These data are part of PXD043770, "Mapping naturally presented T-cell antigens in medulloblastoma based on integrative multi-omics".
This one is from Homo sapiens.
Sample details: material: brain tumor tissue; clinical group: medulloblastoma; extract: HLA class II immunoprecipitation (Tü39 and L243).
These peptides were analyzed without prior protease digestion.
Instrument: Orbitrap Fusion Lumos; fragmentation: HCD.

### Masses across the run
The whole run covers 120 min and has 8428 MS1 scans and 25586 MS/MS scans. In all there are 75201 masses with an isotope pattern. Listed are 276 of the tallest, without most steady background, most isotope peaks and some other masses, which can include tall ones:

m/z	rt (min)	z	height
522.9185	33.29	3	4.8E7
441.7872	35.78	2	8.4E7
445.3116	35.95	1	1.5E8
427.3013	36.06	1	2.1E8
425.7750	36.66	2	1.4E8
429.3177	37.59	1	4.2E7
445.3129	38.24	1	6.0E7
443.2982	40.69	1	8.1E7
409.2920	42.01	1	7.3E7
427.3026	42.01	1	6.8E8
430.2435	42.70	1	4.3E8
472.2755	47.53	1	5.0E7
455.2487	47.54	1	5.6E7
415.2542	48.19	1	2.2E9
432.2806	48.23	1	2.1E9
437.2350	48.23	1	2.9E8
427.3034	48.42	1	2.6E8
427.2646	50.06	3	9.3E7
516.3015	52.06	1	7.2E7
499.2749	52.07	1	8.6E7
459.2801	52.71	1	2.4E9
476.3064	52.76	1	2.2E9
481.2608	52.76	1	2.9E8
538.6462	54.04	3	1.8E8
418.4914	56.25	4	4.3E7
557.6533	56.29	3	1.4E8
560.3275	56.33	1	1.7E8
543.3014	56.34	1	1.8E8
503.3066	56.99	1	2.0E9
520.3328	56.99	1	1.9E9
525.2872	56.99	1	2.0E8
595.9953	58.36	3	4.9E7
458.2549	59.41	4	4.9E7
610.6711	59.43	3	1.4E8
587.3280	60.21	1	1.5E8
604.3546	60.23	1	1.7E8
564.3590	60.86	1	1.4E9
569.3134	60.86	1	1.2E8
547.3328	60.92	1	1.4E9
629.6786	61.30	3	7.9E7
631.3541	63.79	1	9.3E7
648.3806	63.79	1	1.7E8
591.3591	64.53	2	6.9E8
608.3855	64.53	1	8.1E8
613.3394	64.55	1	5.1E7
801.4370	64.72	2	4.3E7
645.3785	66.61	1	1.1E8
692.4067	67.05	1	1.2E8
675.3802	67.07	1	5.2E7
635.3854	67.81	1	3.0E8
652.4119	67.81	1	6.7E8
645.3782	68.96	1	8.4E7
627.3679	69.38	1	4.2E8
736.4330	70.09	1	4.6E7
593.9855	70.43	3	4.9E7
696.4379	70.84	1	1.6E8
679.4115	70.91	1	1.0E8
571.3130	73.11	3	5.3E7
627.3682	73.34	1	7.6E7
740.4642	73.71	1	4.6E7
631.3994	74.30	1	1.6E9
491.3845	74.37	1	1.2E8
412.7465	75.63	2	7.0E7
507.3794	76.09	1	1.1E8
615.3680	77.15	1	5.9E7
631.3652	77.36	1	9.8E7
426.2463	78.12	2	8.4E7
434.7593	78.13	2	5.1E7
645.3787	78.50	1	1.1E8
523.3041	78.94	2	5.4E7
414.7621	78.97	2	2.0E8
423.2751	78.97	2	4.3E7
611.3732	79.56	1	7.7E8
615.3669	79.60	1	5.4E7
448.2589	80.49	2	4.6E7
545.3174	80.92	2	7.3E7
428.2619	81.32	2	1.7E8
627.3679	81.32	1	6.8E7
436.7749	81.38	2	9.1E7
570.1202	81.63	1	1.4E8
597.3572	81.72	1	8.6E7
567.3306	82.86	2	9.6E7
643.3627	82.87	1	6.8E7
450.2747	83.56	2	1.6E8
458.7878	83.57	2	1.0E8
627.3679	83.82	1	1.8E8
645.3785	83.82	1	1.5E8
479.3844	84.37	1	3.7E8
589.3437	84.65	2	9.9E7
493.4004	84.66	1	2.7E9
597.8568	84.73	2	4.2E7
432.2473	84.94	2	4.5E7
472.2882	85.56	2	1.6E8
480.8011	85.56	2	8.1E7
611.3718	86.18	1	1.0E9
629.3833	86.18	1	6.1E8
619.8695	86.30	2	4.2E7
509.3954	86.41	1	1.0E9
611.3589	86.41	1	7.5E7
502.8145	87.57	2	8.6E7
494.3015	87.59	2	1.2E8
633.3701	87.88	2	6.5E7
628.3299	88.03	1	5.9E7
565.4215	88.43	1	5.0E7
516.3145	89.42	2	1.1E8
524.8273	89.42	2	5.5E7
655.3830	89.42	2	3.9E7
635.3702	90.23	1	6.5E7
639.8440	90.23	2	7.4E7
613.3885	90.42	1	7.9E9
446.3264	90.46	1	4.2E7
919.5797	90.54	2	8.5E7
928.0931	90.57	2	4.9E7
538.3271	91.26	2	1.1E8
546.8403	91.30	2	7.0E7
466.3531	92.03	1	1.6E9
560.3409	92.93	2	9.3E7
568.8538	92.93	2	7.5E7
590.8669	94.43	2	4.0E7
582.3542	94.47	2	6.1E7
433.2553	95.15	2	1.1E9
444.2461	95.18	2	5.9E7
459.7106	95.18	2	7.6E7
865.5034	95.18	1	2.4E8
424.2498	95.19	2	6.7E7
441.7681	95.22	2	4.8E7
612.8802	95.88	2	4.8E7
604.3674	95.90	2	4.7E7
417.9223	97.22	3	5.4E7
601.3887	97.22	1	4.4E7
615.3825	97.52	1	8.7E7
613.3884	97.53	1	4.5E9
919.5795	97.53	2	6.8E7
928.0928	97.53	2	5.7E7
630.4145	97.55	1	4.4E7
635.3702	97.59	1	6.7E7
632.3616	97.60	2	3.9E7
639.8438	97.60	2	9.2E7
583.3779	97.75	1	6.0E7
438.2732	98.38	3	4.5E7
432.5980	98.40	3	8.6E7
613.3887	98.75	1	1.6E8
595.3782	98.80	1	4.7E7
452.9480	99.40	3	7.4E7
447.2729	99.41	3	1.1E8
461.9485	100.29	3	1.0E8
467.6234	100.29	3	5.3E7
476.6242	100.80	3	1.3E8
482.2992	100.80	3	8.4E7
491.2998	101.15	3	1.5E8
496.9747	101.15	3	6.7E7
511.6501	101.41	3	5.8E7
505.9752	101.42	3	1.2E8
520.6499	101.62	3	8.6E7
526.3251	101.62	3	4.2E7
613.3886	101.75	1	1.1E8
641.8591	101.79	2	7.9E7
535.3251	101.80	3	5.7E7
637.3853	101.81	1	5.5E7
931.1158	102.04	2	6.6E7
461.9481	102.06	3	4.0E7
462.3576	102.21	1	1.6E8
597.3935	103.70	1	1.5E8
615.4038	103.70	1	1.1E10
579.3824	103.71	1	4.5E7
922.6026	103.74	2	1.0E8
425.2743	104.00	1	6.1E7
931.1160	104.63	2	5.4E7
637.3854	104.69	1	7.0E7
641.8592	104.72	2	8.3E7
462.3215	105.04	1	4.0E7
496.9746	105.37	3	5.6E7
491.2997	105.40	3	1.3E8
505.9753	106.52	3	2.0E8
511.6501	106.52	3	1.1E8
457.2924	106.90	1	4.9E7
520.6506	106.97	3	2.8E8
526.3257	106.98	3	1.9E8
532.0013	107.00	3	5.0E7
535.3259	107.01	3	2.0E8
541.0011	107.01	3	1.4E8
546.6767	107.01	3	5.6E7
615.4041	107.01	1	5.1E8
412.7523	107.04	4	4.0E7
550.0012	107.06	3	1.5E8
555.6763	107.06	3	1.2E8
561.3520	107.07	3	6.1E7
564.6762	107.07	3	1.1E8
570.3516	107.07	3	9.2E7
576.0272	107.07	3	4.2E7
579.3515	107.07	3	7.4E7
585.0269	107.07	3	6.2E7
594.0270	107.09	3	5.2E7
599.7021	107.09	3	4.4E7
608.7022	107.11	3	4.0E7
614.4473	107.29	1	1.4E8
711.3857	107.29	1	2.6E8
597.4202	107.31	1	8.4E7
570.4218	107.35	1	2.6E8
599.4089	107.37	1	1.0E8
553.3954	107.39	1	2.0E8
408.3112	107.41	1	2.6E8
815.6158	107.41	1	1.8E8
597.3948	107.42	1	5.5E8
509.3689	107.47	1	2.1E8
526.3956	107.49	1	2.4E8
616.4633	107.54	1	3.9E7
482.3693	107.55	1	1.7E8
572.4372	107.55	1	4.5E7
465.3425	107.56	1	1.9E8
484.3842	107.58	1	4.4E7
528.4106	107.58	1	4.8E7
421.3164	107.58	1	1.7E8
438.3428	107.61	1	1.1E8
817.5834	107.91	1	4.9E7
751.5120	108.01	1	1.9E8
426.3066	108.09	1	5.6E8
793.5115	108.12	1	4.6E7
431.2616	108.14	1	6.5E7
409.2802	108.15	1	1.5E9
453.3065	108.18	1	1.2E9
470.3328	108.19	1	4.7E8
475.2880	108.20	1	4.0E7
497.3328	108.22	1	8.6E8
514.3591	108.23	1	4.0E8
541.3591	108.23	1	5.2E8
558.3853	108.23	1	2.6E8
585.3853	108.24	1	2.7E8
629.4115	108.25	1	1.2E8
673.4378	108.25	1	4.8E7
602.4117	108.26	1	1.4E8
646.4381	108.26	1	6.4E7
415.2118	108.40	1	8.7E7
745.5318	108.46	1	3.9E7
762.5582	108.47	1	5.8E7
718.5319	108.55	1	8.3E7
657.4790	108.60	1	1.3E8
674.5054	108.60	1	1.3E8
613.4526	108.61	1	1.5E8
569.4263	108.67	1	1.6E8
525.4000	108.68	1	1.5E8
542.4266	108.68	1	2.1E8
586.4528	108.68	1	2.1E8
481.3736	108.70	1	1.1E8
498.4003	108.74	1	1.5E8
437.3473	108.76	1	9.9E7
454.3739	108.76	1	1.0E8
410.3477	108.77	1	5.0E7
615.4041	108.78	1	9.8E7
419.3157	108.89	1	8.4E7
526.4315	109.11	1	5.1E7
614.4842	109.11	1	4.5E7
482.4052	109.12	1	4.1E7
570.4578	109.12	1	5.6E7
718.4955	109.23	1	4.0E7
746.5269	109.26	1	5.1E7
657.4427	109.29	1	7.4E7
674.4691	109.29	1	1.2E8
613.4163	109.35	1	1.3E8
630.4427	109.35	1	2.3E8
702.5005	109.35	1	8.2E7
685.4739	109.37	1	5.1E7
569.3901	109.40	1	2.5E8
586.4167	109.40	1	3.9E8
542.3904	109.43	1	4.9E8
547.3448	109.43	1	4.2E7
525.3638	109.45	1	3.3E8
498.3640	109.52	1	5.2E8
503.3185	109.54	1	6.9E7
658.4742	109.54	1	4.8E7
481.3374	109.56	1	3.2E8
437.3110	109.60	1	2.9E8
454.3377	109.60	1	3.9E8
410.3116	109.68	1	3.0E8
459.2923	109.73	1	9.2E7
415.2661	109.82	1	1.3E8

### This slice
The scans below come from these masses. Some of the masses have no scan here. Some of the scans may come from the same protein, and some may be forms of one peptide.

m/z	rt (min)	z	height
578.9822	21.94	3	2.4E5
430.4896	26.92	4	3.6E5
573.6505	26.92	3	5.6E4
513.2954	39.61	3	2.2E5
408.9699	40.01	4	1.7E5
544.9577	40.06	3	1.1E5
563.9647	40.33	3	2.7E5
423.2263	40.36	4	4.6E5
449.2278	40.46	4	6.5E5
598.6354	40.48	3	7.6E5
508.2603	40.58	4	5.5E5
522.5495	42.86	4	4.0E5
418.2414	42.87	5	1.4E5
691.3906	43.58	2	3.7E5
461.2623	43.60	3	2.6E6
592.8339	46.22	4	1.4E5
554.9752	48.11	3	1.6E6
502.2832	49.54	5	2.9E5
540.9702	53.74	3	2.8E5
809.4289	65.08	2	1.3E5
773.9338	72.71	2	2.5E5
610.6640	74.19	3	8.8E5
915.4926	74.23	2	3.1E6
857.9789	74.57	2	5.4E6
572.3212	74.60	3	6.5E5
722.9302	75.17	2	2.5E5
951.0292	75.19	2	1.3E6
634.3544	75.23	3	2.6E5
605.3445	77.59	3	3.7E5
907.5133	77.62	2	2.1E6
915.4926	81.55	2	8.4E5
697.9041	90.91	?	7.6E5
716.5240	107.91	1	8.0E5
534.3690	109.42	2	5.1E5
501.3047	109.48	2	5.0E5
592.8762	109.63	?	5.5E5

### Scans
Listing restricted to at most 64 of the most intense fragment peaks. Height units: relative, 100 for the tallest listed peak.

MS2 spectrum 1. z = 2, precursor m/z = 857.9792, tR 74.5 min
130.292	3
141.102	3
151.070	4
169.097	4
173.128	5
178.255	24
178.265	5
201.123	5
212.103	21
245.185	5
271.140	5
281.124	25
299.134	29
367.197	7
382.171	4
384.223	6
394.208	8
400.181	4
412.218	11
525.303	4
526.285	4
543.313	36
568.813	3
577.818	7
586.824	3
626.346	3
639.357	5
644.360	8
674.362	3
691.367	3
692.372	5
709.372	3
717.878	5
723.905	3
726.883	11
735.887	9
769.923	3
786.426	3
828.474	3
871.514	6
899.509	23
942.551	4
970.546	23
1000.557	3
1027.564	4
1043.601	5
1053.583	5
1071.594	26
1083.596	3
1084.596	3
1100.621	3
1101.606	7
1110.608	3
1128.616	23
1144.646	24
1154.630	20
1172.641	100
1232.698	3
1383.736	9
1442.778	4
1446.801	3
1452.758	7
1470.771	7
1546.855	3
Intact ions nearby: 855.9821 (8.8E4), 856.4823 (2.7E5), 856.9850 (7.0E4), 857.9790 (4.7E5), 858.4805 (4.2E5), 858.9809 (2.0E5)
Peak labels:
  245.185 y2
  543.313 y5
  644.360 y6
  1232.698 y11
  1546.855 y14
  169.097 b2
  639.357 b6
  786.426 b7
  899.509 b8
  970.546 b9
  1071.594 b10
  1172.641 b11
  586.824 b11(2+)
  1383.736 b13
  692.372 b13(2+)
  1470.771 b14
  735.887 b14(2+)
  525.303 y5-18
  526.285 y5-17
  626.346 y6-18
  1053.583 b10-18
  1154.630 b11-18
  577.818 b11-18(2+)
  1452.758 b14-18
  726.883 b14-18(2+)
  141.102 a2
  871.514 a8
  942.551 a9
  1043.601 a10
  1144.646 a11
  1442.778 a14
  173.128 internal SL-28
  201.123 internal SL
  212.103 internal PN
  281.124 internal PSN-18
  299.134 internal PSN
  400.181 internal TPNS
  412.218 internal PSNL
Interpretation: APSNLRFLATTPNSLL
Confidence in the match: 99%
Protein: Fibronectin (FN1, P02751)

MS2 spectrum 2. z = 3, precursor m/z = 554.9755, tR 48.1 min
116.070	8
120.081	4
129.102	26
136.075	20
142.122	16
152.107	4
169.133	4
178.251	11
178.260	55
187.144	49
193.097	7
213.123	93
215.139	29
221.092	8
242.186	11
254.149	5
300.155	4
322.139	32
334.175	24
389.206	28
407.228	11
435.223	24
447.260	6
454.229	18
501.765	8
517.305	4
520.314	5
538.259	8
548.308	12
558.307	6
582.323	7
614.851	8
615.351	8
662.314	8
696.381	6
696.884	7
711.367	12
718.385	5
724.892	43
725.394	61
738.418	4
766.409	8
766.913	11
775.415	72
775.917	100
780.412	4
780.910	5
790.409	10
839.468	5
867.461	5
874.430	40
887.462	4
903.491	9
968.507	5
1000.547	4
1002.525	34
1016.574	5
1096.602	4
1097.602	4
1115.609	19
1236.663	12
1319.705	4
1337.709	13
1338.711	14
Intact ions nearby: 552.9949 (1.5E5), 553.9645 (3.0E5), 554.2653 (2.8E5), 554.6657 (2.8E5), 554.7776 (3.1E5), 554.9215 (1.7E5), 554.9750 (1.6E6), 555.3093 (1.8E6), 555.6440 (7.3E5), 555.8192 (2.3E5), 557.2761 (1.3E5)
Peak labels:
  116.070 y1
  213.123 y2
  300.155 y3
  454.229 y5
  582.323 y6
  711.367 y7
  874.430 y8
  1002.525 y9
  501.765 y9(2+)
  1115.609 y10
  558.307 y10(2+)
  614.851 y11(2+)
  696.381 y12(2+)
  724.892 y13(2+)
  775.415 y14(2+)
  215.139 b2
  435.223 b4
  548.308 b5
  1097.602 y10-18
  766.409 y14-18(2+)
  254.149 b3-18
  187.144 a2
  407.228 a4
  520.314 a5
  193.097 internal GY-28
  221.092 internal GY
  242.186 internal IK
  322.139 internal TGY
  334.175 internal GYI
  447.260 internal GYII
  136.075 imm. Y
  615.351 y11(2+)+i
  696.884 y12(2+)+i
  725.394 y13(2+)+i
  766.913 y14-18(2+)+i
  775.917 y14(2+)+i
Interpretation: ITGYIIKYEKPGSPP
Confidence in the match: 99%
Protein: Fibronectin (FN1, P02751)

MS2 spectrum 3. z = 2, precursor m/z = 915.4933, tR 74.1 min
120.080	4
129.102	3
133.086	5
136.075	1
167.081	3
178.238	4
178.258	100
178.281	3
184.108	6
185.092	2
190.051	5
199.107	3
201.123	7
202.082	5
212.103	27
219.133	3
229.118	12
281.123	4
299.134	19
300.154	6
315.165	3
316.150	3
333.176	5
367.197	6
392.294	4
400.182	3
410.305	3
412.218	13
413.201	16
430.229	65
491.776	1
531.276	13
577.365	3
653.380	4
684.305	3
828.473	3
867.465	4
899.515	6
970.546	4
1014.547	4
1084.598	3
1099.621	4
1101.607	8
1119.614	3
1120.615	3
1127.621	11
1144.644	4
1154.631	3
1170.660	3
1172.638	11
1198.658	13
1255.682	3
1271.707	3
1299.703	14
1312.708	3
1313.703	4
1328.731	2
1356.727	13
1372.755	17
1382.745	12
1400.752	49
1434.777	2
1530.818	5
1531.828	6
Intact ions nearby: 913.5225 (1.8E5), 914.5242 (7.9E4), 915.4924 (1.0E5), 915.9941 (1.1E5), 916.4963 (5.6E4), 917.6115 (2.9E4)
Peak labels:
  219.133 y2
  333.176 y3
  430.229 y4
  531.276 y5
  1119.614 y10
  1530.818 y14
  229.118 b2
  300.154 b3
  867.465 b8
  1127.621 b10
  1198.658 b11
  1299.703 b12
  1400.752 b13
  315.165 y3-18
  316.150 y3-17
  412.218 y4-18
  413.201 y4-17
  1101.607 y10-18
  1328.731 y12-18
  1382.745 b13-18
  201.123 a2
  1099.621 a10
  1170.660 a11
  1271.707 a12
  1372.755 a13
  167.081 internal PS-18
  184.108 internal PN-28
  185.092 internal PS
  199.107 internal TP
  202.082 internal SN
  212.103 internal PN
  281.123 internal PSN-18
  299.134 internal PSN
  400.182 internal TPNS
  120.080 imm. F
  1120.615 y10+i
  1531.828 y14+i
Interpretation: IDAPSNLRFLATTPNSL
Confidence in the match: 99%
Protein: Fibronectin (FN1, P02751)

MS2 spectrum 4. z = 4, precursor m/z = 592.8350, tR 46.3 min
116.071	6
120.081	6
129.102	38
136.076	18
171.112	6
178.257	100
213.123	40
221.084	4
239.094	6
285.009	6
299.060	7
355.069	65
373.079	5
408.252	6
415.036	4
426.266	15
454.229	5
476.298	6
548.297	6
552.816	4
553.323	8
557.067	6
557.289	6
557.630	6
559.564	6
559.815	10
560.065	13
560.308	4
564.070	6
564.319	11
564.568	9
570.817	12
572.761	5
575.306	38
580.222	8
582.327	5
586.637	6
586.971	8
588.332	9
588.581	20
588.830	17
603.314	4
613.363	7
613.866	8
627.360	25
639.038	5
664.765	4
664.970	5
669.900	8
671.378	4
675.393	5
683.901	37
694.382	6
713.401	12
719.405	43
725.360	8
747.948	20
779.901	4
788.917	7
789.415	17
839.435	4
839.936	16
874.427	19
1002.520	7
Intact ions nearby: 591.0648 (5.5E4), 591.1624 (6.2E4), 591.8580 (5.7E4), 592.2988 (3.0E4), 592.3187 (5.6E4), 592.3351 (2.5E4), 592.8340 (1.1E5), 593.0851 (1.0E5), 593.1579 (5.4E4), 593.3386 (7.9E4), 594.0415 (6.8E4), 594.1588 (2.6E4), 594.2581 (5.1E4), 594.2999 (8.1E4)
Against scan 2, this peptide measures about 705.41 Da heavier. The peaks in common include scan 2's y1, y2, y5, y6, y8 and y9.
Peak labels:
  116.071 y1
  213.123 y2
  454.229 y5
  582.327 y6
  874.427 y8
  1002.520 y9
  570.817 b10(2+)
  627.360 b11(2+)
  683.901 b12(2+)
  747.948 b13(2+)
  553.323 b14(3+)
  639.038 b16(3+)
  719.405 b19(3+)
  564.319 y6-18
  675.393 b12-17(2+)
  588.332 p-18(4+)
  588.581 p-17(4+)
  136.076 imm. Y
  588.830 p-17(4+)+i
Interpretation: QPPRARITGYIIKYEKPGSPP
Confidence in the match: 99%
Protein: Fibronectin (FN1, P02751)

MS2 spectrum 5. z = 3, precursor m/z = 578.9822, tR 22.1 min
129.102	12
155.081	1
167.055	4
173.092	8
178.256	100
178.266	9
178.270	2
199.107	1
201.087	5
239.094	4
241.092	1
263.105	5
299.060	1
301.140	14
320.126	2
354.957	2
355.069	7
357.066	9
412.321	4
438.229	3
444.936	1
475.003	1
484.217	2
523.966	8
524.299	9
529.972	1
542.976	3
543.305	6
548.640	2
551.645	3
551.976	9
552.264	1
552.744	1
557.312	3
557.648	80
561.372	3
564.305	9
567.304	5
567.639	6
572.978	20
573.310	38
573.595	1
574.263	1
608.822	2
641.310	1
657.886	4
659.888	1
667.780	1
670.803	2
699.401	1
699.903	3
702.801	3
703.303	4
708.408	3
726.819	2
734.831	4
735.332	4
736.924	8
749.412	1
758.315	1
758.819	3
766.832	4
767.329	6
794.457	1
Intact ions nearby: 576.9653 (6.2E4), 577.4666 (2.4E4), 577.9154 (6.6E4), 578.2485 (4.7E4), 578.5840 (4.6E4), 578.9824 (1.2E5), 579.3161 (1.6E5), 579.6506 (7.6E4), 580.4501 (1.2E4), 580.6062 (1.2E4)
Peak labels:
  263.105 y2
  320.126 y3
  657.886 b11(2+)
  708.408 b12(2+)
  736.924 b13(2+)
  199.107 y2-64
  749.412 y13-17(2+)
  699.401 b12-18(2+)
  557.648 p-64(3+)
  572.978 p-18(3+)
  573.310 p-17(3+)
Interpretation: GYRVRVTPKEKTGPM[Oxidation]
Confidence in the match: 60%
Protein: Fibronectin (FN1, P02751), if the peptide is right

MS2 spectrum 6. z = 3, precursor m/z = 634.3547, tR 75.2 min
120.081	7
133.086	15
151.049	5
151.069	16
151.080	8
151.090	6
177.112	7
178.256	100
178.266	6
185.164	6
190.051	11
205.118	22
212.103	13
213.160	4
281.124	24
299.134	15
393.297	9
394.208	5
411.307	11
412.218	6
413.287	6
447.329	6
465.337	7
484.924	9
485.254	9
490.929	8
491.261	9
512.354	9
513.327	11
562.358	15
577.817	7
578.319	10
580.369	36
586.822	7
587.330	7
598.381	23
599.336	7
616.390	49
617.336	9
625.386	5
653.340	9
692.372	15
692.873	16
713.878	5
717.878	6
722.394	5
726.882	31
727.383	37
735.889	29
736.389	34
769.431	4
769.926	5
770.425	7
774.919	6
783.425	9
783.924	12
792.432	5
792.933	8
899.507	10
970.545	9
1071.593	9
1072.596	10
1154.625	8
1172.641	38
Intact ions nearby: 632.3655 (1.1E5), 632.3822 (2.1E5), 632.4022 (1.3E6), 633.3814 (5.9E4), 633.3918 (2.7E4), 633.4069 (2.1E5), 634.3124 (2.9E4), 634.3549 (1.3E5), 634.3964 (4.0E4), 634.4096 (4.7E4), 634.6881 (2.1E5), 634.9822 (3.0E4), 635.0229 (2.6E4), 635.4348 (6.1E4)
Against scan 1, this peptide measures about 186.10 Da heavier. Recurring here: that scan's b8, b9, b10, b11, b11(2+), b13(2+) and b14(2+).
Peak labels:
  205.118 y2
  899.507 b8
  970.545 b9
  1071.593 b10
  1172.641 b11
  586.822 b11(2+)
  692.372 b13(2+)
  735.889 b14(2+)
  792.432 b15(2+)
  1154.625 b11-18
  577.817 b11-18(2+)
  726.882 b14-18(2+)
  783.425 b15-18(2+)
  281.124 internal PSN-18
  299.134 internal PSN
  412.218 internal PSNL
  120.081 imm. F
  578.319 b11-18(2+)+i
  692.873 b13(2+)+i
  727.383 b14-18(2+)+i
  736.389 b14(2+)+i
  783.924 b15-18(2+)+i
  792.933 b15(2+)+i
  1072.596 b10+i
Interpretation: APSNLRFLATTPNSLLVS
Confidence in the match: 90%
Protein: Fibronectin (FN1, P02751)

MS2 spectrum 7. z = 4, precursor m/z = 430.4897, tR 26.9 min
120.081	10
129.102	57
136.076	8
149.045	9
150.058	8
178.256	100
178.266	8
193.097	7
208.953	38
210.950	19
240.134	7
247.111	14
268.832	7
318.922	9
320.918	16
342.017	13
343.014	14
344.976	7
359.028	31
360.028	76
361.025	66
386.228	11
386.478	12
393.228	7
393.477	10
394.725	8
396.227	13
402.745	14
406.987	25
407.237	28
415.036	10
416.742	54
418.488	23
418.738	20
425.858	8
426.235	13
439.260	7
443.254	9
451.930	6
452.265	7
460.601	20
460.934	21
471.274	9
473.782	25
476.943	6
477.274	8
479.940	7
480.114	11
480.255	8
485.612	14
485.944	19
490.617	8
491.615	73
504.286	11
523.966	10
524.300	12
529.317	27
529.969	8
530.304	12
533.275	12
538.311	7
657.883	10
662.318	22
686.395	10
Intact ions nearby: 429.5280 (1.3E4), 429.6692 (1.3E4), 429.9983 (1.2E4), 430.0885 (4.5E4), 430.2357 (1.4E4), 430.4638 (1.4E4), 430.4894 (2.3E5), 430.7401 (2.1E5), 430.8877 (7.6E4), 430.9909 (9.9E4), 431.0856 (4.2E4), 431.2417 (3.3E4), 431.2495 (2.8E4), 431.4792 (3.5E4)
Peak labels:
  150.058 y1
  247.111 y2
  533.275 y5
  662.318 y6
  416.742 b7(2+)
  529.317 b9(2+)
  396.227 b10(3+)
  657.883 b11(2+)
  491.615 b13(3+)
  523.966 b14(3+)
  193.097 a2
  426.235 p-17(4+)
  136.076 imm. Y
  524.300 b14(3+)+i
Interpretation: GYRVRVTPKEKTGPM
Confidence in the match: 90%
Protein: Fibronectin (FN1, P02751)

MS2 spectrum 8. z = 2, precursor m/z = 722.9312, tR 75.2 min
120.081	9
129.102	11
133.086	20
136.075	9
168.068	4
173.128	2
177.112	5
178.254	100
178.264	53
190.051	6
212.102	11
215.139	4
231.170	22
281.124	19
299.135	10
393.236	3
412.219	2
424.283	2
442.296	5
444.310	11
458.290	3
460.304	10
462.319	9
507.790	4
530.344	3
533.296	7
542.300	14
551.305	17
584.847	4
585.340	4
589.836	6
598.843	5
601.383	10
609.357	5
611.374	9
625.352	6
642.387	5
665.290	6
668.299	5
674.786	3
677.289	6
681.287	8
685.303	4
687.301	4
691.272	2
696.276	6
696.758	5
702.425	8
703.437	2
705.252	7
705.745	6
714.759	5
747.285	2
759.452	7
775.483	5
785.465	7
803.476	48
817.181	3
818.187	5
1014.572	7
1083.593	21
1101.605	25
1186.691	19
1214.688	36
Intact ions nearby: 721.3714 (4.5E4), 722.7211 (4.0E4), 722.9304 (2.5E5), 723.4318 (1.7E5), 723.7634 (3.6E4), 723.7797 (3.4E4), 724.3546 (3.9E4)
Peak labels:
  231.170 y2
  642.387 y6
  530.344 b4
  601.383 b5
  702.425 b6
  803.476 b7
  1014.572 b9
  507.790 b9(2+)
  1101.605 b10
  551.305 b10(2+)
  1214.688 b11
  625.352 y6-17
  785.465 b7-18
  393.236 b7-18(2+)
  1083.593 b10-18
  542.300 b10-18(2+)
  598.843 b11-18(2+)
  775.483 a7
  1186.691 a11
  281.124 internal PNS-18
  299.135 internal PNS
  412.219 internal PNSL
  120.081 imm. F
Interpretation: LRFLATTPNSLLV
Confidence in the match: 99%
Protein: Fibronectin (FN1, P02751)

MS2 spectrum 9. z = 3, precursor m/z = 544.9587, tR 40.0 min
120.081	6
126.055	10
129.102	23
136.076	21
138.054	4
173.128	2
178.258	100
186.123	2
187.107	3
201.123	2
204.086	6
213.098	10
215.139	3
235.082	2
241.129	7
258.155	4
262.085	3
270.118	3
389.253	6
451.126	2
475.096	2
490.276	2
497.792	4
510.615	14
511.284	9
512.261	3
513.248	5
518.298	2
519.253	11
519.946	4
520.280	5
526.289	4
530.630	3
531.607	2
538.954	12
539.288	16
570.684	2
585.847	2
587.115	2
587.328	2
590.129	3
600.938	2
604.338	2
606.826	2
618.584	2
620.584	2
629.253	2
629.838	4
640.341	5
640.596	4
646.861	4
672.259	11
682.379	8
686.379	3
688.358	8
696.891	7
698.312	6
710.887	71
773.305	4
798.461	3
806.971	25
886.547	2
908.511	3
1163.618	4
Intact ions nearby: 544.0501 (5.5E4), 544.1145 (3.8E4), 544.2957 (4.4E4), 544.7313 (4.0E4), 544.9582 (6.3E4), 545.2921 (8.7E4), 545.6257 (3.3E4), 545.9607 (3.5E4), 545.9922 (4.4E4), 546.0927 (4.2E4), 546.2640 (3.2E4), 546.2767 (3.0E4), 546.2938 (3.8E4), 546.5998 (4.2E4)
Peak labels:
  213.098 y2
  270.118 y3
  688.358 y13(2+)
  258.155 b2
  646.861 b11(2+)
  682.379 b12(2+)
  710.887 b13(2+)
  241.129 b2-17
  538.954 p-18(3+)
  539.288 p-17(3+)
  120.081 imm. F
Interpretation: TRPFVISRSTFAGHG
Confidence in the match: 90%
Protein: Lysosomal alpha-glucosidase (GAA, P10253)

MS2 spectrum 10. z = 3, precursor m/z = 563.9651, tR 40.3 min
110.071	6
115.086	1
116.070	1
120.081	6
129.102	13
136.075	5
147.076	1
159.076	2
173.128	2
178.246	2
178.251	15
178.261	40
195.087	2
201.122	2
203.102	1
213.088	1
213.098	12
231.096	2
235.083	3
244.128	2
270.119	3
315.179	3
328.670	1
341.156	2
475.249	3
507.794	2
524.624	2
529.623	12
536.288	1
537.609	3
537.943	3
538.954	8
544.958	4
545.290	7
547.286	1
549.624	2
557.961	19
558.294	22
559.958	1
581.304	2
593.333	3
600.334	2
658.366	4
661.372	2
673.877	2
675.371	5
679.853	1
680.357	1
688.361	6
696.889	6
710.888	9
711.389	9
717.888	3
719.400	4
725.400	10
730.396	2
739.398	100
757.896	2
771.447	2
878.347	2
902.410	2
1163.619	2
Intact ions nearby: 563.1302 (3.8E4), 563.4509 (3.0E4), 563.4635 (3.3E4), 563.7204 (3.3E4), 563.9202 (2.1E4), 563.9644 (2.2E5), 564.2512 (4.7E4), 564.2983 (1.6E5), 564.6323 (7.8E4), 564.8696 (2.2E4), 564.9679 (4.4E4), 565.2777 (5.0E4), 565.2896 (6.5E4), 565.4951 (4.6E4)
Relative to scan 9, this peptide measures about 57.02 Da heavier. Shared peaks include that scan's y2, y3 and y13(2+). Moved by the same mass, divided by the ion's charge: scan 9's b2 to 315.179 (b3 here), b11(2+) to 675.371 (b12(2+) here), b12(2+) to 710.888 (b13(2+) here), b13(2+) to 739.398 (b14(2+) here).
Peak labels:
  213.098 y2
  270.119 y3
  341.156 y4
  688.361 y13(2+)
  544.958 y15(3+)
  159.076 b2
  315.179 b3
  658.366 b6
  771.447 b7
  507.794 b9(2+)
  675.371 b12(2+)
  710.888 b13(2+)
  739.398 b14(2+)
  195.087 y2-18
  902.410 y9-17
  757.896 y14-17(2+)
  730.396 b14-18(2+)
  557.961 p-18(3+)
  558.294 p-17(3+)
  173.128 internal IS-28
  201.122 internal IS
  110.071 imm. H
  120.081 imm. F
  545.290 y15(3+)+i
  711.389 b13(2+)+i
Interpretation: GTRPFVISRSTFAGHG
Confidence in the match: 99%
Protein: Lysosomal alpha-glucosidase (GAA, P10253)

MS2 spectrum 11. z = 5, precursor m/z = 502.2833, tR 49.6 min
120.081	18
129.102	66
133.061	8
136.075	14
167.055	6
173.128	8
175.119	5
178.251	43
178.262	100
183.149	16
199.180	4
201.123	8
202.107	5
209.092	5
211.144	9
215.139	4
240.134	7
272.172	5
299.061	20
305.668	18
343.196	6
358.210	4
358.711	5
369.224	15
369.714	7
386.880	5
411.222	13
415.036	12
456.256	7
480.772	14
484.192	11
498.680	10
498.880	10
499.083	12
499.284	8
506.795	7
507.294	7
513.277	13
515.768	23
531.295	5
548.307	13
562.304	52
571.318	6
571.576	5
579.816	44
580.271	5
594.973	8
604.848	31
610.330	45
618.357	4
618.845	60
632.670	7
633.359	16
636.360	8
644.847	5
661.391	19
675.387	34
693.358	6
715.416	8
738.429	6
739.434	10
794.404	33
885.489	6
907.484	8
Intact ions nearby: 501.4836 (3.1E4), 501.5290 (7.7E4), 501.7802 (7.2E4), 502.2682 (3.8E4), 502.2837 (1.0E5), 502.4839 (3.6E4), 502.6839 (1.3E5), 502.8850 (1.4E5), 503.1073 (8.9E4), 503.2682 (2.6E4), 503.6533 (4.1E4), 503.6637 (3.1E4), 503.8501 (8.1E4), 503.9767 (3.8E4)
Peak labels:
  175.119 y1
  272.172 y2
  369.224 y3
  456.256 y4
  513.277 y5
  610.330 y6
  305.668 y6(2+)
  738.429 y7
  369.714 y7(2+)
  515.768 y9(2+)
  579.816 y10(2+)
  386.880 y10(3+)
  636.360 y11(2+)
  209.092 b2
  480.772 b9(2+)
  562.304 b10(2+)
  618.845 b11(2+)
  675.387 b12(2+)
  739.434 b13(2+)
  885.489 b15(2+)
  633.359 b16(3+)
  498.680 p-18(5+)
  498.880 p-17(5+)
  215.139 internal IT
  136.075 imm. Y
  499.083 p-17(5+)+i
  499.284 p-17(5+)+2i
Interpretation: [Gln->pyro-Glu]-QPPRARITGYIIKYEKPGSPPR
Confidence in the match: 99%
Protein: Fibronectin (FN1, P02751)

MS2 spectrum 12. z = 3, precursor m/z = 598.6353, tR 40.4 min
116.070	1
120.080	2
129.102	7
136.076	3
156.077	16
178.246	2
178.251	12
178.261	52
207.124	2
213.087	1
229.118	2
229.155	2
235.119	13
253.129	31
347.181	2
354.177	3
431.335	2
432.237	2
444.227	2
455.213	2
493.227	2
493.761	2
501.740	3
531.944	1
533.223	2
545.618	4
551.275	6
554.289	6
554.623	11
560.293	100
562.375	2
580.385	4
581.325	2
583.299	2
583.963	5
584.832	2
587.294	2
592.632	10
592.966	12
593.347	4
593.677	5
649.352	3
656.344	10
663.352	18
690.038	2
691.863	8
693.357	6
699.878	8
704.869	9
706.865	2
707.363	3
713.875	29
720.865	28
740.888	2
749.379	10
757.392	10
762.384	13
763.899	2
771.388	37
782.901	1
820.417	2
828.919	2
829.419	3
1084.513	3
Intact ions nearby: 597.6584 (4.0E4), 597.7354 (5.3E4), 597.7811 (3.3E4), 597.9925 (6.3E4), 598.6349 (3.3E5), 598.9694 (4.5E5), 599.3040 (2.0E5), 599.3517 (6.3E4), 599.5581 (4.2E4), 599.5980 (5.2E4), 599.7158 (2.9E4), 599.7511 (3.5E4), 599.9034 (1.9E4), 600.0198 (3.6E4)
Peak labels:
  156.077 y1
  253.129 y2
  354.177 y3
  693.357 y6
  347.181 y6(2+)
  560.293 y14(3+)
  213.087 b2
  501.740 b8(2+)
  551.275 b9(2+)
  656.344 b11(2+)
  720.865 b12(2+)
  771.388 b13(2+)
  235.119 y2-18
  782.901 y13-17(2+)
  493.227 b8-17(2+)
  762.384 b13-18(2+)
  592.632 p-18(3+)
  592.966 p-17(3+)
  136.076 imm. Y
Interpretation: DPANRRYEVPLETPH
Confidence in the match: 99%
Protein: Lysosomal alpha-glucosidase (GAA, P10253)

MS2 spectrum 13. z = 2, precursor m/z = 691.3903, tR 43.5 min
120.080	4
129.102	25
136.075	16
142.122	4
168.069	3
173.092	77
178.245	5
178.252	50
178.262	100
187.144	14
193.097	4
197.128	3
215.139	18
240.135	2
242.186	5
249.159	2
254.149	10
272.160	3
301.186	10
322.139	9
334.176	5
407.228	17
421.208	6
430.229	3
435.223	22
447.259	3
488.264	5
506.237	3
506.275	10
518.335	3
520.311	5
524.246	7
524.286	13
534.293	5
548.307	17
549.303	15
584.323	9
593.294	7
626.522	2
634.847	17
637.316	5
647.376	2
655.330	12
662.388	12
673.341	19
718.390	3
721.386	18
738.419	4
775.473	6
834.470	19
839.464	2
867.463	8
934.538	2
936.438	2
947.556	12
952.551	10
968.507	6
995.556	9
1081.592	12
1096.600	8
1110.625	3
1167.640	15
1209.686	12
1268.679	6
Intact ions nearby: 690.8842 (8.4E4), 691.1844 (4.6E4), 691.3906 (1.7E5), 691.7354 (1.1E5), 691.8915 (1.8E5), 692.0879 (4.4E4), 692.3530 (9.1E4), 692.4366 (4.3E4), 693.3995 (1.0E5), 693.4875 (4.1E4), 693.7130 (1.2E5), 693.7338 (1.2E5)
Compared with scan 2, this peptide measures about 281.14 Da lighter. Recurring here: that scan's b2, b4 and b5. Shifted by that mass: scan 2's y5 to 173.092 (y2 here), y6 to 301.186 (y3 here), y7 to 430.229 (y4 here), y8 to 593.294 (y5 here), y9 to 721.386 (y6 here).
Peak labels:
  173.092 y2
  301.186 y3
  430.229 y4
  593.294 y5
  721.386 y6
  834.470 y7
  947.556 y8
  1110.625 y9
  1167.640 y10
  584.323 y10(2+)
  1268.679 y11
  634.847 y11(2+)
  215.139 b2
  272.160 b3
  435.223 b4
  548.307 b5
  952.551 b8
  1081.592 b9
  1209.686 b10
  197.128 b2-18
  254.149 b3-18
  934.538 b8-18
  187.144 a2
  407.228 a4
  520.311 a5
  242.186 internal IK
  322.139 internal TGY
  334.176 internal GYI
  421.208 internal KYE
  447.259 internal GYII
  518.335 internal YIIK
  534.293 internal IKYE
  549.303 internal KYEK
  136.075 imm. Y
Interpretation: ITGYIIKYEKPG
Confidence in the match: 99%
Protein: Fibronectin (FN1, P02751)

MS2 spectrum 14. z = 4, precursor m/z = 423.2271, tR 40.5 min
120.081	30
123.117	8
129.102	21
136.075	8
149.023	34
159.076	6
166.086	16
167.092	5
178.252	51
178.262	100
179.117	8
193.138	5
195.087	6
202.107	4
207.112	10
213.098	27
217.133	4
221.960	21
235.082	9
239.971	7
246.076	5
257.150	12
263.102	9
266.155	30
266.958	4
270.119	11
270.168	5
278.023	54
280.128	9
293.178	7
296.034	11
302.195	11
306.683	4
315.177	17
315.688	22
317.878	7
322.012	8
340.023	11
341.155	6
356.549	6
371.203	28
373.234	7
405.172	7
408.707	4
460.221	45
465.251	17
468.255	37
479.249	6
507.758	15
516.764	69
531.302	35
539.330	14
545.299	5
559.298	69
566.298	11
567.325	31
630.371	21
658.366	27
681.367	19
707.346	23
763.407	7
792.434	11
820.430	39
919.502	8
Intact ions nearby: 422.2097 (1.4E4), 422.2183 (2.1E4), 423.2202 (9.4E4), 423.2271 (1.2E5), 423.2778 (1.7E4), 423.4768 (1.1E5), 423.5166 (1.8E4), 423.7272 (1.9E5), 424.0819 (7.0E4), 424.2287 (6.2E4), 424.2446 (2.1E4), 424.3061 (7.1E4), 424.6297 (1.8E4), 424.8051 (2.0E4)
Same neutral mass as scan 10, at another charge and at about the same time. The peaks in common include that scan's b2, b3, b6, y2, y3 and y4.
Peak labels:
  213.098 y2
  270.119 y3
  341.155 y4
  460.221 y9(2+)
  516.764 y10(2+)
  566.298 y11(2+)
  159.076 b2
  315.177 b3
  559.298 b5
  658.366 b6
  195.087 y2-18
  507.758 y10-18(2+)
  531.302 a5
  630.371 a6
  120.081 imm. F
Interpretation: GTRPFVISRSTFAGHG
Confidence in the match: 99%
Protein: Lysosomal alpha-glucosidase (GAA, P10253)

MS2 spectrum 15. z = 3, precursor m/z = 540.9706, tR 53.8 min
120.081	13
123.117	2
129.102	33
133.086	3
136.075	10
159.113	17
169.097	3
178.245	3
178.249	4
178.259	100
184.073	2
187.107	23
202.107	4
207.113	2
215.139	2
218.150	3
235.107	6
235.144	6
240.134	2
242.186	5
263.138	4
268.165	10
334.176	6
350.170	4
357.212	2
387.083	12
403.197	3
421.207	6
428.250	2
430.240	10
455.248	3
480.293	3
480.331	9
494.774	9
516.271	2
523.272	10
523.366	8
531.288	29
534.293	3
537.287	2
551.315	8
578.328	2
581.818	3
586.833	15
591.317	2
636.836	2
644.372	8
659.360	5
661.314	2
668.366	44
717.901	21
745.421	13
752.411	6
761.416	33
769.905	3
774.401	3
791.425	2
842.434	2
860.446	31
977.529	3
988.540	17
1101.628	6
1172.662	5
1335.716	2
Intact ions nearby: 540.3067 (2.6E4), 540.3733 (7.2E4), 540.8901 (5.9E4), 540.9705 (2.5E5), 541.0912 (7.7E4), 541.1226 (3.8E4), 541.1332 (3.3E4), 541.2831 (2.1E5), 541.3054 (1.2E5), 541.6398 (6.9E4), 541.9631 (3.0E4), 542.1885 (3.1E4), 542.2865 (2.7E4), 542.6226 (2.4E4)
Peak labels:
  430.240 y4
  531.288 y5
  644.372 y6
  745.421 y7
  860.446 y8
  988.540 y9
  494.774 y9(2+)
  1101.628 y10
  551.315 y10(2+)
  1172.662 y11
  586.833 y11(2+)
  1335.716 y12
  668.366 y12(2+)
  761.416 y14(2+)
  187.107 b2
  977.529 b9
  717.901 b13(2+)
  207.113 y4-17(2+)
  842.434 y8-18
  659.360 y12-18(2+)
  752.411 y14-18(2+)
  169.097 b2-18
  268.165 b3-18
  159.113 a2
  215.139 internal TL
  235.107 internal YA
  235.144 internal VY-28
  242.186 internal LK
  263.138 internal VY
  334.176 internal VYA
  350.170 internal SVY
  357.212 internal LKD
  421.207 internal SVYA
  428.250 internal ALKD
  136.075 imm. Y
Interpretation: VSVYALKDTLTSRPA
Confidence in the match: 99%
Protein: Fibronectin (FN1, P02751)

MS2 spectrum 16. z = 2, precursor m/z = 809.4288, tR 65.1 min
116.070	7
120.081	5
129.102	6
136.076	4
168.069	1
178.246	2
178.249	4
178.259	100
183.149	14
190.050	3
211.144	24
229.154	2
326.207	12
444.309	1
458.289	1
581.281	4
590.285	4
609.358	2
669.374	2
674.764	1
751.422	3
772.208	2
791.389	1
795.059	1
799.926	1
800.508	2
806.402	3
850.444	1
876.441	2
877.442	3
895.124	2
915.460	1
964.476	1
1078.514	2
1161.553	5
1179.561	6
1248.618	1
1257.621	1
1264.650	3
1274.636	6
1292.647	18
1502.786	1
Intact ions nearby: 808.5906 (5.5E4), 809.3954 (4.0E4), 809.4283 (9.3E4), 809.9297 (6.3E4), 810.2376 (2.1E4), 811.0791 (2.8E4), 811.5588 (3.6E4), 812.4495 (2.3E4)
Peak labels:
  116.070 y1
  229.154 y2
  326.207 y3
  806.402 b7
  877.442 b8
  964.476 b9
  1078.514 b10
  1179.561 b11
  590.285 b11(2+)
  1292.647 b12
  1502.786 b14
  211.144 y2-18
  1161.553 b11-18
  581.281 b11-18(2+)
  1274.636 b12-18
  1264.650 a12
  120.081 imm. F
Interpretation: KSEFSQVASNTIPLP
Confidence in the match: 99%
Protein: Fibulin-2 (FBLN2, P98095)

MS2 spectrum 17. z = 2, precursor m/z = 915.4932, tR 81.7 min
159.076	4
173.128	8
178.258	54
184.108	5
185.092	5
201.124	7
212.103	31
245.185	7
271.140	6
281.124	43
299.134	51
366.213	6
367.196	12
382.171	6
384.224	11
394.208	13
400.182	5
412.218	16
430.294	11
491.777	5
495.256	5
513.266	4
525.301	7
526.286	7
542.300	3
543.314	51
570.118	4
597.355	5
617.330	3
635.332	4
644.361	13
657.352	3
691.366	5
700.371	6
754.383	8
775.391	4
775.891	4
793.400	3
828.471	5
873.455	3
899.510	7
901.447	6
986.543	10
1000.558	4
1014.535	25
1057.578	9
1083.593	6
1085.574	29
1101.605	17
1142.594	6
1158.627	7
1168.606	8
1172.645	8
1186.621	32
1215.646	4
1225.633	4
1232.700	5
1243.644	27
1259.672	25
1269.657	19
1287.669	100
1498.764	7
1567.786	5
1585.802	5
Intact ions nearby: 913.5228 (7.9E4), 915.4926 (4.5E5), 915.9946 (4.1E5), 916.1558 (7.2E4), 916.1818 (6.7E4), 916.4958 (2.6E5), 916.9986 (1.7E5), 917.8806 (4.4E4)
Against scan 1, this peptide measures about 115.03 Da heavier. Shared peaks include scan 1's y2, y5, y6 and y11. Shifted by that mass: that scan's b6 to 754.383 (b7 here), b7 to 901.447 (b8 here), b8 to 1014.535 (b9 here), b9 to 1085.574 (b10 here), b10 to 1186.621 (b11 here).
Peak labels:
  245.185 y2
  543.314 y5
  644.361 y6
  1232.700 y11
  754.383 b7
  901.447 b8
  1014.535 b9
  1085.574 b10
  1186.621 b11
  1287.669 b12
  1498.764 b14
  1585.802 b15
  793.400 b15(2+)
  525.301 y5-18
  526.286 y5-17
  1168.606 b11-18
  1269.657 b12-18
  635.332 b12-18(2+)
  1567.786 b15-18
  159.076 a2
  873.455 a8
  986.543 a9
  1057.578 a10
  1158.627 a11
  1259.672 a12
  173.128 internal SL-28
  184.108 internal PN-28
  185.092 internal PS
  201.124 internal SL
  212.103 internal PN
  281.124 internal PSN-18
  299.134 internal PSN
  400.182 internal TPNS
  412.218 internal PSNL
Interpretation: DAPSNLRFLATTPNSLL
Confidence in the match: 99%
Protein: Fibronectin (FN1, P02751)

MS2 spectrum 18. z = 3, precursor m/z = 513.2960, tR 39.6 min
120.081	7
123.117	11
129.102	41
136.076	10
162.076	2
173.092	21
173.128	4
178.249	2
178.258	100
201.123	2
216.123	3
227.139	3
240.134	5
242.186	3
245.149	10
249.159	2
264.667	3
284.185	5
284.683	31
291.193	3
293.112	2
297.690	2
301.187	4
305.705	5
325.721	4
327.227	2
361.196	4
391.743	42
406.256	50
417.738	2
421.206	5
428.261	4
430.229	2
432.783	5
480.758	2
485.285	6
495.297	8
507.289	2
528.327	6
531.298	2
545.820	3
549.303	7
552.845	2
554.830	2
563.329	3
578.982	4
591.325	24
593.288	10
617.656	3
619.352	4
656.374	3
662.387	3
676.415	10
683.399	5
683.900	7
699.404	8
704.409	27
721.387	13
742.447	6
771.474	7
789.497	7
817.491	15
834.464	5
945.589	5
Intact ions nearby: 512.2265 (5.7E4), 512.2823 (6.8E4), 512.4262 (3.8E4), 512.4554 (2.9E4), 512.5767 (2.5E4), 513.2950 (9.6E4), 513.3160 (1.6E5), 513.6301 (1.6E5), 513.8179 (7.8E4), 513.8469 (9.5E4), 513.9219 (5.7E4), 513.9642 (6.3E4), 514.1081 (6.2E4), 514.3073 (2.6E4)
Against scan 13, the neutral mass is about 156.10 Da heavier. Recurring here: that scan's y2, y3, y4, y5, y6 and y7. Shifted by that mass: that scan's b3 to 428.261 (b4 here), b4 to 591.325 (b5 here), b5 to 704.409 (b6 here).
Peak labels:
  173.092 y2
  301.187 y3
  430.229 y4
  593.288 y5
  721.387 y6
  361.196 y6(2+)
  834.464 y7
  417.738 y7(2+)
  428.261 b4
  591.325 b5
  704.409 b6
  817.491 b7
  945.589 b8
  554.830 b9(2+)
  619.352 b10(2+)
  683.399 b11(2+)
  545.820 b9-18(2+)
  563.329 a5
  676.415 a6
  789.497 a7
  507.289 p-18(3+)
  421.206 internal KYE
  549.303 internal KYEK
  136.076 imm. Y
  683.900 b11(2+)+i
Interpretation: RITGYIIKYEKPG
Confidence in the match: 99%
Protein: Fibronectin (FN1, P02751)

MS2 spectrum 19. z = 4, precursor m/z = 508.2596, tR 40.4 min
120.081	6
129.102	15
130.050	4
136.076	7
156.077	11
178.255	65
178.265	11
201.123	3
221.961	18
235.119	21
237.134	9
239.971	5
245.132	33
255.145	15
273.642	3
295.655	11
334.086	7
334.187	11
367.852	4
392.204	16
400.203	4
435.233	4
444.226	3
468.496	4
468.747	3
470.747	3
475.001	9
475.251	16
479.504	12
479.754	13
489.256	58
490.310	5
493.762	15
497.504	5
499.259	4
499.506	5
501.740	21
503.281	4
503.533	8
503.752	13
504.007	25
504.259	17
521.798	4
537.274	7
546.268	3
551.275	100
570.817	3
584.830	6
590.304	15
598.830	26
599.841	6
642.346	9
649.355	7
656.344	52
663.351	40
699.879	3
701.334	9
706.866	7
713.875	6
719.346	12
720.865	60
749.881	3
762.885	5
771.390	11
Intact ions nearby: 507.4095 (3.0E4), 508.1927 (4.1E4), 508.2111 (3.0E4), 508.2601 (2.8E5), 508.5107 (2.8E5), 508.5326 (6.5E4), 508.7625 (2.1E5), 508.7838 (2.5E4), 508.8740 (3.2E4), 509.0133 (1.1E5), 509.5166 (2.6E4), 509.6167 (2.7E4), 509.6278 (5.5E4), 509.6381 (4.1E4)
Against scan 12, this peptide measures about 236.13 Da heavier. Recurring here: that scan's b8(2+), b9(2+), b11(2+), b12(2+), b13(2+) and y1. Shifted by that mass: that scan's y2 to 489.256 (y4 here), y3 to 590.304 (y5 here).
Peak labels:
  156.077 y1
  255.145 y2
  392.204 y3
  489.256 y4
  245.132 y4(2+)
  590.304 y5
  295.655 y5(2+)
  719.346 y6
  479.504 y16(4+)
  501.740 b8(2+)
  551.275 b9(2+)
  367.852 b9(3+)
  400.203 b10(3+)
  656.344 b11(2+)
  720.865 b12(2+)
  771.390 b13(2+)
  237.134 y2-18
  701.334 y6-18
  503.752 p-18(4+)
  504.007 p-17(4+)
  235.119 internal PH
  334.187 internal PHV
  435.233 internal TPHV
  136.076 imm. Y
  479.754 y16(4+)+i
  504.259 p-17(4+)+i
Interpretation: DPANRRYEVPLETPHVH
Confidence in the match: 99%
Protein: Lysosomal alpha-glucosidase (GAA, P10253)

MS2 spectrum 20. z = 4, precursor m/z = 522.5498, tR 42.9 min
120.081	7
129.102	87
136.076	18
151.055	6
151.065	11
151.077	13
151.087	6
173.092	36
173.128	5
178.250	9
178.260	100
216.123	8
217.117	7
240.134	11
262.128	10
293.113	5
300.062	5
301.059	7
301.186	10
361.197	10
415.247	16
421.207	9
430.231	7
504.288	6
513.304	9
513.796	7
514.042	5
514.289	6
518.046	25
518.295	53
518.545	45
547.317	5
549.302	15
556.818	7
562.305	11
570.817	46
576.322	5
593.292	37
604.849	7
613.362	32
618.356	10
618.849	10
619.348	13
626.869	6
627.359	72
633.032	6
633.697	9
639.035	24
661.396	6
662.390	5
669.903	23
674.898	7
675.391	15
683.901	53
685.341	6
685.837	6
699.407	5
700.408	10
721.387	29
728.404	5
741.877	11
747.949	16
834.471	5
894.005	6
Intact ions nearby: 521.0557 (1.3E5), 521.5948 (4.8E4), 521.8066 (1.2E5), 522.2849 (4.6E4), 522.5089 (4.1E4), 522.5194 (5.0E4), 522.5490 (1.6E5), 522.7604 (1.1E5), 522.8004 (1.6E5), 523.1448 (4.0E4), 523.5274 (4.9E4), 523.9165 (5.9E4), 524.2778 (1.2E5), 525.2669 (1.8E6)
Against scan 4, this peptide measures about 281.14 Da lighter. The peaks in common include scan 4's b10(2+), b11(2+), b12(2+), b13(2+) and b16(3+). Shifted by that mass: that scan's y5 to 173.092 (y2 here), y6 to 301.186 (y3 here), y8 to 593.292 (y5 here), y9 to 721.387 (y6 here).
Peak labels:
  173.092 y2
  301.186 y3
  430.231 y4
  593.292 y5
  721.387 y6
  361.197 y6(2+)
  834.471 y7
  570.817 b10(2+)
  627.359 b11(2+)
  683.901 b12(2+)
  747.949 b13(2+)
  894.005 b15(2+)
  639.035 b16(3+)
  562.305 b10-17(2+)
  618.356 b11-18(2+)
  618.849 b11-17(2+)
  674.898 b12-18(2+)
  675.391 b12-17(2+)
  518.046 p-18(4+)
  518.295 p-17(4+)
  293.113 internal YE
  421.207 internal KYE
  549.302 internal KYEK
  136.076 imm. Y
  518.545 p-17(4+)+i
  619.348 b11-17(2+)+i
Interpretation: QPPRARITGYIIKYEKPG
Confidence in the match: 90%
Protein: Fibronectin (FN1, P02751)

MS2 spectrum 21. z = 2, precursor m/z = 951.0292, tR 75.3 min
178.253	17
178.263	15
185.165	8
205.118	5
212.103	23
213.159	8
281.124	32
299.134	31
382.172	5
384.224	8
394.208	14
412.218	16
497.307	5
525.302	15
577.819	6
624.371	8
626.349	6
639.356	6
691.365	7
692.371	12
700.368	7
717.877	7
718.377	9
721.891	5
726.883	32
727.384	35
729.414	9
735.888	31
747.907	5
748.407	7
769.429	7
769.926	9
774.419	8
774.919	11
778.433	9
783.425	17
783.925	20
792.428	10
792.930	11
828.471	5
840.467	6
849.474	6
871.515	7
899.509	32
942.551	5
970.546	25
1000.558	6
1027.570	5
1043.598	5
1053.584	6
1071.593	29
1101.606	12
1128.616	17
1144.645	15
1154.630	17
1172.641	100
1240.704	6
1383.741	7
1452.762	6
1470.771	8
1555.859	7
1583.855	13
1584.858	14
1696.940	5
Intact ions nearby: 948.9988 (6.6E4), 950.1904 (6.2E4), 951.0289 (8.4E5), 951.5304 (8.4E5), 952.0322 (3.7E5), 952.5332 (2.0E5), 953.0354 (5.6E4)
Same neutral mass as scan 6, at another charge and at about the same time. Recurring here: scan 6's b8, b9, b10, b11, b13(2+), b14(2+), b15(2+) and y2.
Peak labels:
  205.118 y2
  729.414 y7
  639.356 b6
  899.509 b8
  970.546 b9
  1071.593 b10
  1172.641 b11
  1383.741 b13
  692.371 b13(2+)
  1470.771 b14
  735.888 b14(2+)
  1583.855 b15
  792.428 b15(2+)
  1696.940 b16
  1053.584 b10-18
  1154.630 b11-18
  577.819 b11-18(2+)
  626.349 b12-18(2+)
  1452.762 b14-18
  726.883 b14-18(2+)
  783.425 b15-18(2+)
  871.515 a8
  942.551 a9
  1043.598 a10
  1144.645 a11
  1555.859 a15
  185.165 internal LV-28
  212.103 internal PN
  213.159 internal LV
  281.124 internal PSN-18
  299.134 internal PSN
  412.218 internal PSNL
  525.302 internal PNSLL
  624.371 internal PNSLLV
  727.384 b14-18(2+)+i
  783.925 b15-18(2+)+i
  792.930 b15(2+)+i
  1584.858 b15+i
Interpretation: APSNLRFLATTPNSLLVS
Confidence in the match: 99%
Protein: Fibronectin (FN1, P02751)

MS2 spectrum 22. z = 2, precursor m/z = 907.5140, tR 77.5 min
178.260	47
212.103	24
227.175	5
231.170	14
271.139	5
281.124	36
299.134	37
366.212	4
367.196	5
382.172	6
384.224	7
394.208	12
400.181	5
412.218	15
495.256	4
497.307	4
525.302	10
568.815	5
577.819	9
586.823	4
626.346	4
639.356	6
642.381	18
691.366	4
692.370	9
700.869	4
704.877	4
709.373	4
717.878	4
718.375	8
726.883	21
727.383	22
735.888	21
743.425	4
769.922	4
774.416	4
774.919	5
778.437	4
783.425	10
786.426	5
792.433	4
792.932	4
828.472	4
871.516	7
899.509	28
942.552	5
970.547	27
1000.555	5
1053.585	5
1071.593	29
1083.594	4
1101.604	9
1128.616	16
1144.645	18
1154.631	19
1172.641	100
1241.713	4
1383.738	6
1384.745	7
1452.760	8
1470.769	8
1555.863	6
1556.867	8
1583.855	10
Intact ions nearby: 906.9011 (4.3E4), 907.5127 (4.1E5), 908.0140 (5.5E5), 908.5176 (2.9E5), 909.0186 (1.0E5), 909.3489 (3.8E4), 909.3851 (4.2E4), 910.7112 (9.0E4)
Compared with scan 6, the neutral mass is about 87.03 Da lighter. The peaks in common include that scan's b8, b9, b10, b11, b11(2+), b13(2+), b14(2+) and b15(2+).
Peak labels:
  231.170 y2
  642.381 y6
  743.425 y7
  639.356 b6
  786.426 b7
  899.509 b8
  970.547 b9
  1071.593 b10
  1172.641 b11
  586.823 b11(2+)
  1383.738 b13
  692.370 b13(2+)
  1470.769 b14
  735.888 b14(2+)
  1583.855 b15
  792.433 b15(2+)
  1053.585 b10-18
  1154.631 b11-18
  577.819 b11-18(2+)
  626.346 b12-18(2+)
  1452.760 b14-18
  726.883 b14-18(2+)
  783.425 b15-18(2+)
  871.516 a8
  942.552 a9
  1144.645 a11
  1555.863 a15
  212.103 internal PN
  227.175 internal LL
  281.124 internal PSN-18
  299.134 internal PSN
  400.181 internal TPNS
  412.218 internal PSNL
  525.302 internal PNSLL
  727.383 b14-18(2+)+i
  792.932 b15(2+)+i
  1384.745 b13+i
  1556.867 a15+i
Interpretation: APSNLRFLATTPNSLLV
Confidence in the match: 99%
Protein: Fibronectin (FN1, P02751)

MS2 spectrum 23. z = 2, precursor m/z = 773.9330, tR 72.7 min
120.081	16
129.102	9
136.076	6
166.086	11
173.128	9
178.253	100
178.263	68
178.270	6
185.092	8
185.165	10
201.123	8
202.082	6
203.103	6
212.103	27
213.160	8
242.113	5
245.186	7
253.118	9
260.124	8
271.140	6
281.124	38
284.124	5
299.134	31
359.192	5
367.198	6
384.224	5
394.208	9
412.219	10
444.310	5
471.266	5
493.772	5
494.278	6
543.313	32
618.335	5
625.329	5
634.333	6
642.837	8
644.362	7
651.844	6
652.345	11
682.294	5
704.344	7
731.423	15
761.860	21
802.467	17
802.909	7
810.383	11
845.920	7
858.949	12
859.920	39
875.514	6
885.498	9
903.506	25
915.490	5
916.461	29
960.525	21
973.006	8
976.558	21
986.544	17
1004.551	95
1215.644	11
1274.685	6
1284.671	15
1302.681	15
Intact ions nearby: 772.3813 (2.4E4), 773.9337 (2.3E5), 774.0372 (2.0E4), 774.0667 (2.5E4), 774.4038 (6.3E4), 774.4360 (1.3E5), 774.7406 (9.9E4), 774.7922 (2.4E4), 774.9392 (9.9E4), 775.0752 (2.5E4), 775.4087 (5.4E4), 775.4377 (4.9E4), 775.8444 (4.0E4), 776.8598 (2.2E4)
Against scan 1, this peptide measures about 168.09 Da lighter. The peaks in common include that scan's y2, y5 and y6. Shifted by that mass: scan 1's b6 to 471.266 (b4 here), b7 to 618.335 (b5 here), b8 to 731.423 (b6 here), b10 to 903.506 (b8 here), b11 to 1004.551 (b9 here).
Peak labels:
  245.186 y2
  543.313 y5
  644.362 y6
  202.082 b2
  471.266 b4
  618.335 b5
  731.423 b6
  903.506 b8
  1004.551 b9
  1215.644 b11
  1302.681 b12
  651.844 b12(2+)
  885.498 b8-18
  986.544 b9-18
  493.772 b9-18(2+)
  1284.671 b12-18
  642.837 b12-18(2+)
  875.514 a8
  976.558 a9
  1274.685 a12
  281.124 internal PNS-18
  299.134 internal PNS
  412.219 internal PNSL
  120.081 imm. F
  494.278 b9-18(2+)+i
Interpretation: SNLRFLATTPNSLL
Confidence in the match: 99%
Protein: Fibronectin (FN1, P02751)

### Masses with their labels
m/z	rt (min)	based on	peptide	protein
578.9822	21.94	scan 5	GYRVRVTPKEKTGPM[Oxidation] (uncertain)	FN1, if the peptide is right
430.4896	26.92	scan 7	GYRVRVTPKEKTGPM	FN1
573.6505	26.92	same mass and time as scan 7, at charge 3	GYRVRVTPKEKTGPM	FN1
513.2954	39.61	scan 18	RITGYIIKYEKPG	FN1
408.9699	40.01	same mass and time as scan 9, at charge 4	TRPFVISRSTFAGHG	GAA
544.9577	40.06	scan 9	TRPFVISRSTFAGHG	GAA
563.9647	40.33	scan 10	GTRPFVISRSTFAGHG	GAA
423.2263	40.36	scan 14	GTRPFVISRSTFAGHG	GAA
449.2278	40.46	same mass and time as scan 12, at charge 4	DPANRRYEVPLETPH	GAA
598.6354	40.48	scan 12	DPANRRYEVPLETPH	GAA
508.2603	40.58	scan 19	DPANRRYEVPLETPHVH	GAA
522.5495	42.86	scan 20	QPPRARITGYIIKYEKPG	FN1
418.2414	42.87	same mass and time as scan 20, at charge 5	QPPRARITGYIIKYEKPG	FN1
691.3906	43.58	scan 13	ITGYIIKYEKPG	FN1
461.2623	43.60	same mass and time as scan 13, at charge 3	ITGYIIKYEKPG	FN1
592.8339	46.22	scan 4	QPPRARITGYIIKYEKPGSPP	FN1
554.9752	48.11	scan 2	ITGYIIKYEKPGSPP	FN1
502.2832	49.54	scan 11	[Gln->pyro-Glu]-QPPRARITGYIIKYEKPGSPPR	FN1
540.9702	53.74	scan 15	VSVYALKDTLTSRPA	FN1
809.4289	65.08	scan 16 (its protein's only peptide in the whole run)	KSEFSQVASNTIPLP	FBLN2 (rests on one peptide)
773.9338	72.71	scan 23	SNLRFLATTPNSLL	FN1
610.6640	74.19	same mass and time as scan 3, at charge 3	IDAPSNLRFLATTPNSL	FN1
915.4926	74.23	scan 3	IDAPSNLRFLATTPNSL	FN1
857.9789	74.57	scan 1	APSNLRFLATTPNSLL	FN1
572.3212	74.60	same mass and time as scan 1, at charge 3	APSNLRFLATTPNSLL	FN1
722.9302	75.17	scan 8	LRFLATTPNSLLV	FN1
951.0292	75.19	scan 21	APSNLRFLATTPNSLLVS	FN1
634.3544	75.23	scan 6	APSNLRFLATTPNSLLVS	FN1
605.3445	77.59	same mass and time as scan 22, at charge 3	APSNLRFLATTPNSLLV	FN1
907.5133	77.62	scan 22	APSNLRFLATTPNSLLV	FN1
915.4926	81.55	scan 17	DAPSNLRFLATTPNSLL	FN1
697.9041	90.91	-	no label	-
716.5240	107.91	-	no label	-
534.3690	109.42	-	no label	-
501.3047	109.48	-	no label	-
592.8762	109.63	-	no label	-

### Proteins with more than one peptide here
- Scans 1, 2, 3, 4, 6, 7, 8, 11, 13, 15, 17, 18, 20, 21, 22 and 23: 15 peptides of Fibronectin (FN1, P02751). These scans cover residues 1842-1856, 1881-1895, 1994-2013 and 2015-2036 of its 2477 residues. Scan 5 may belong here too.
- Scans 9, 10, 12, 14 and 19: 4 peptides of Lysosomal alpha-glucosidase (GAA, P10253). These scans cover residues 185-201 and 592-607 of its 952 residues.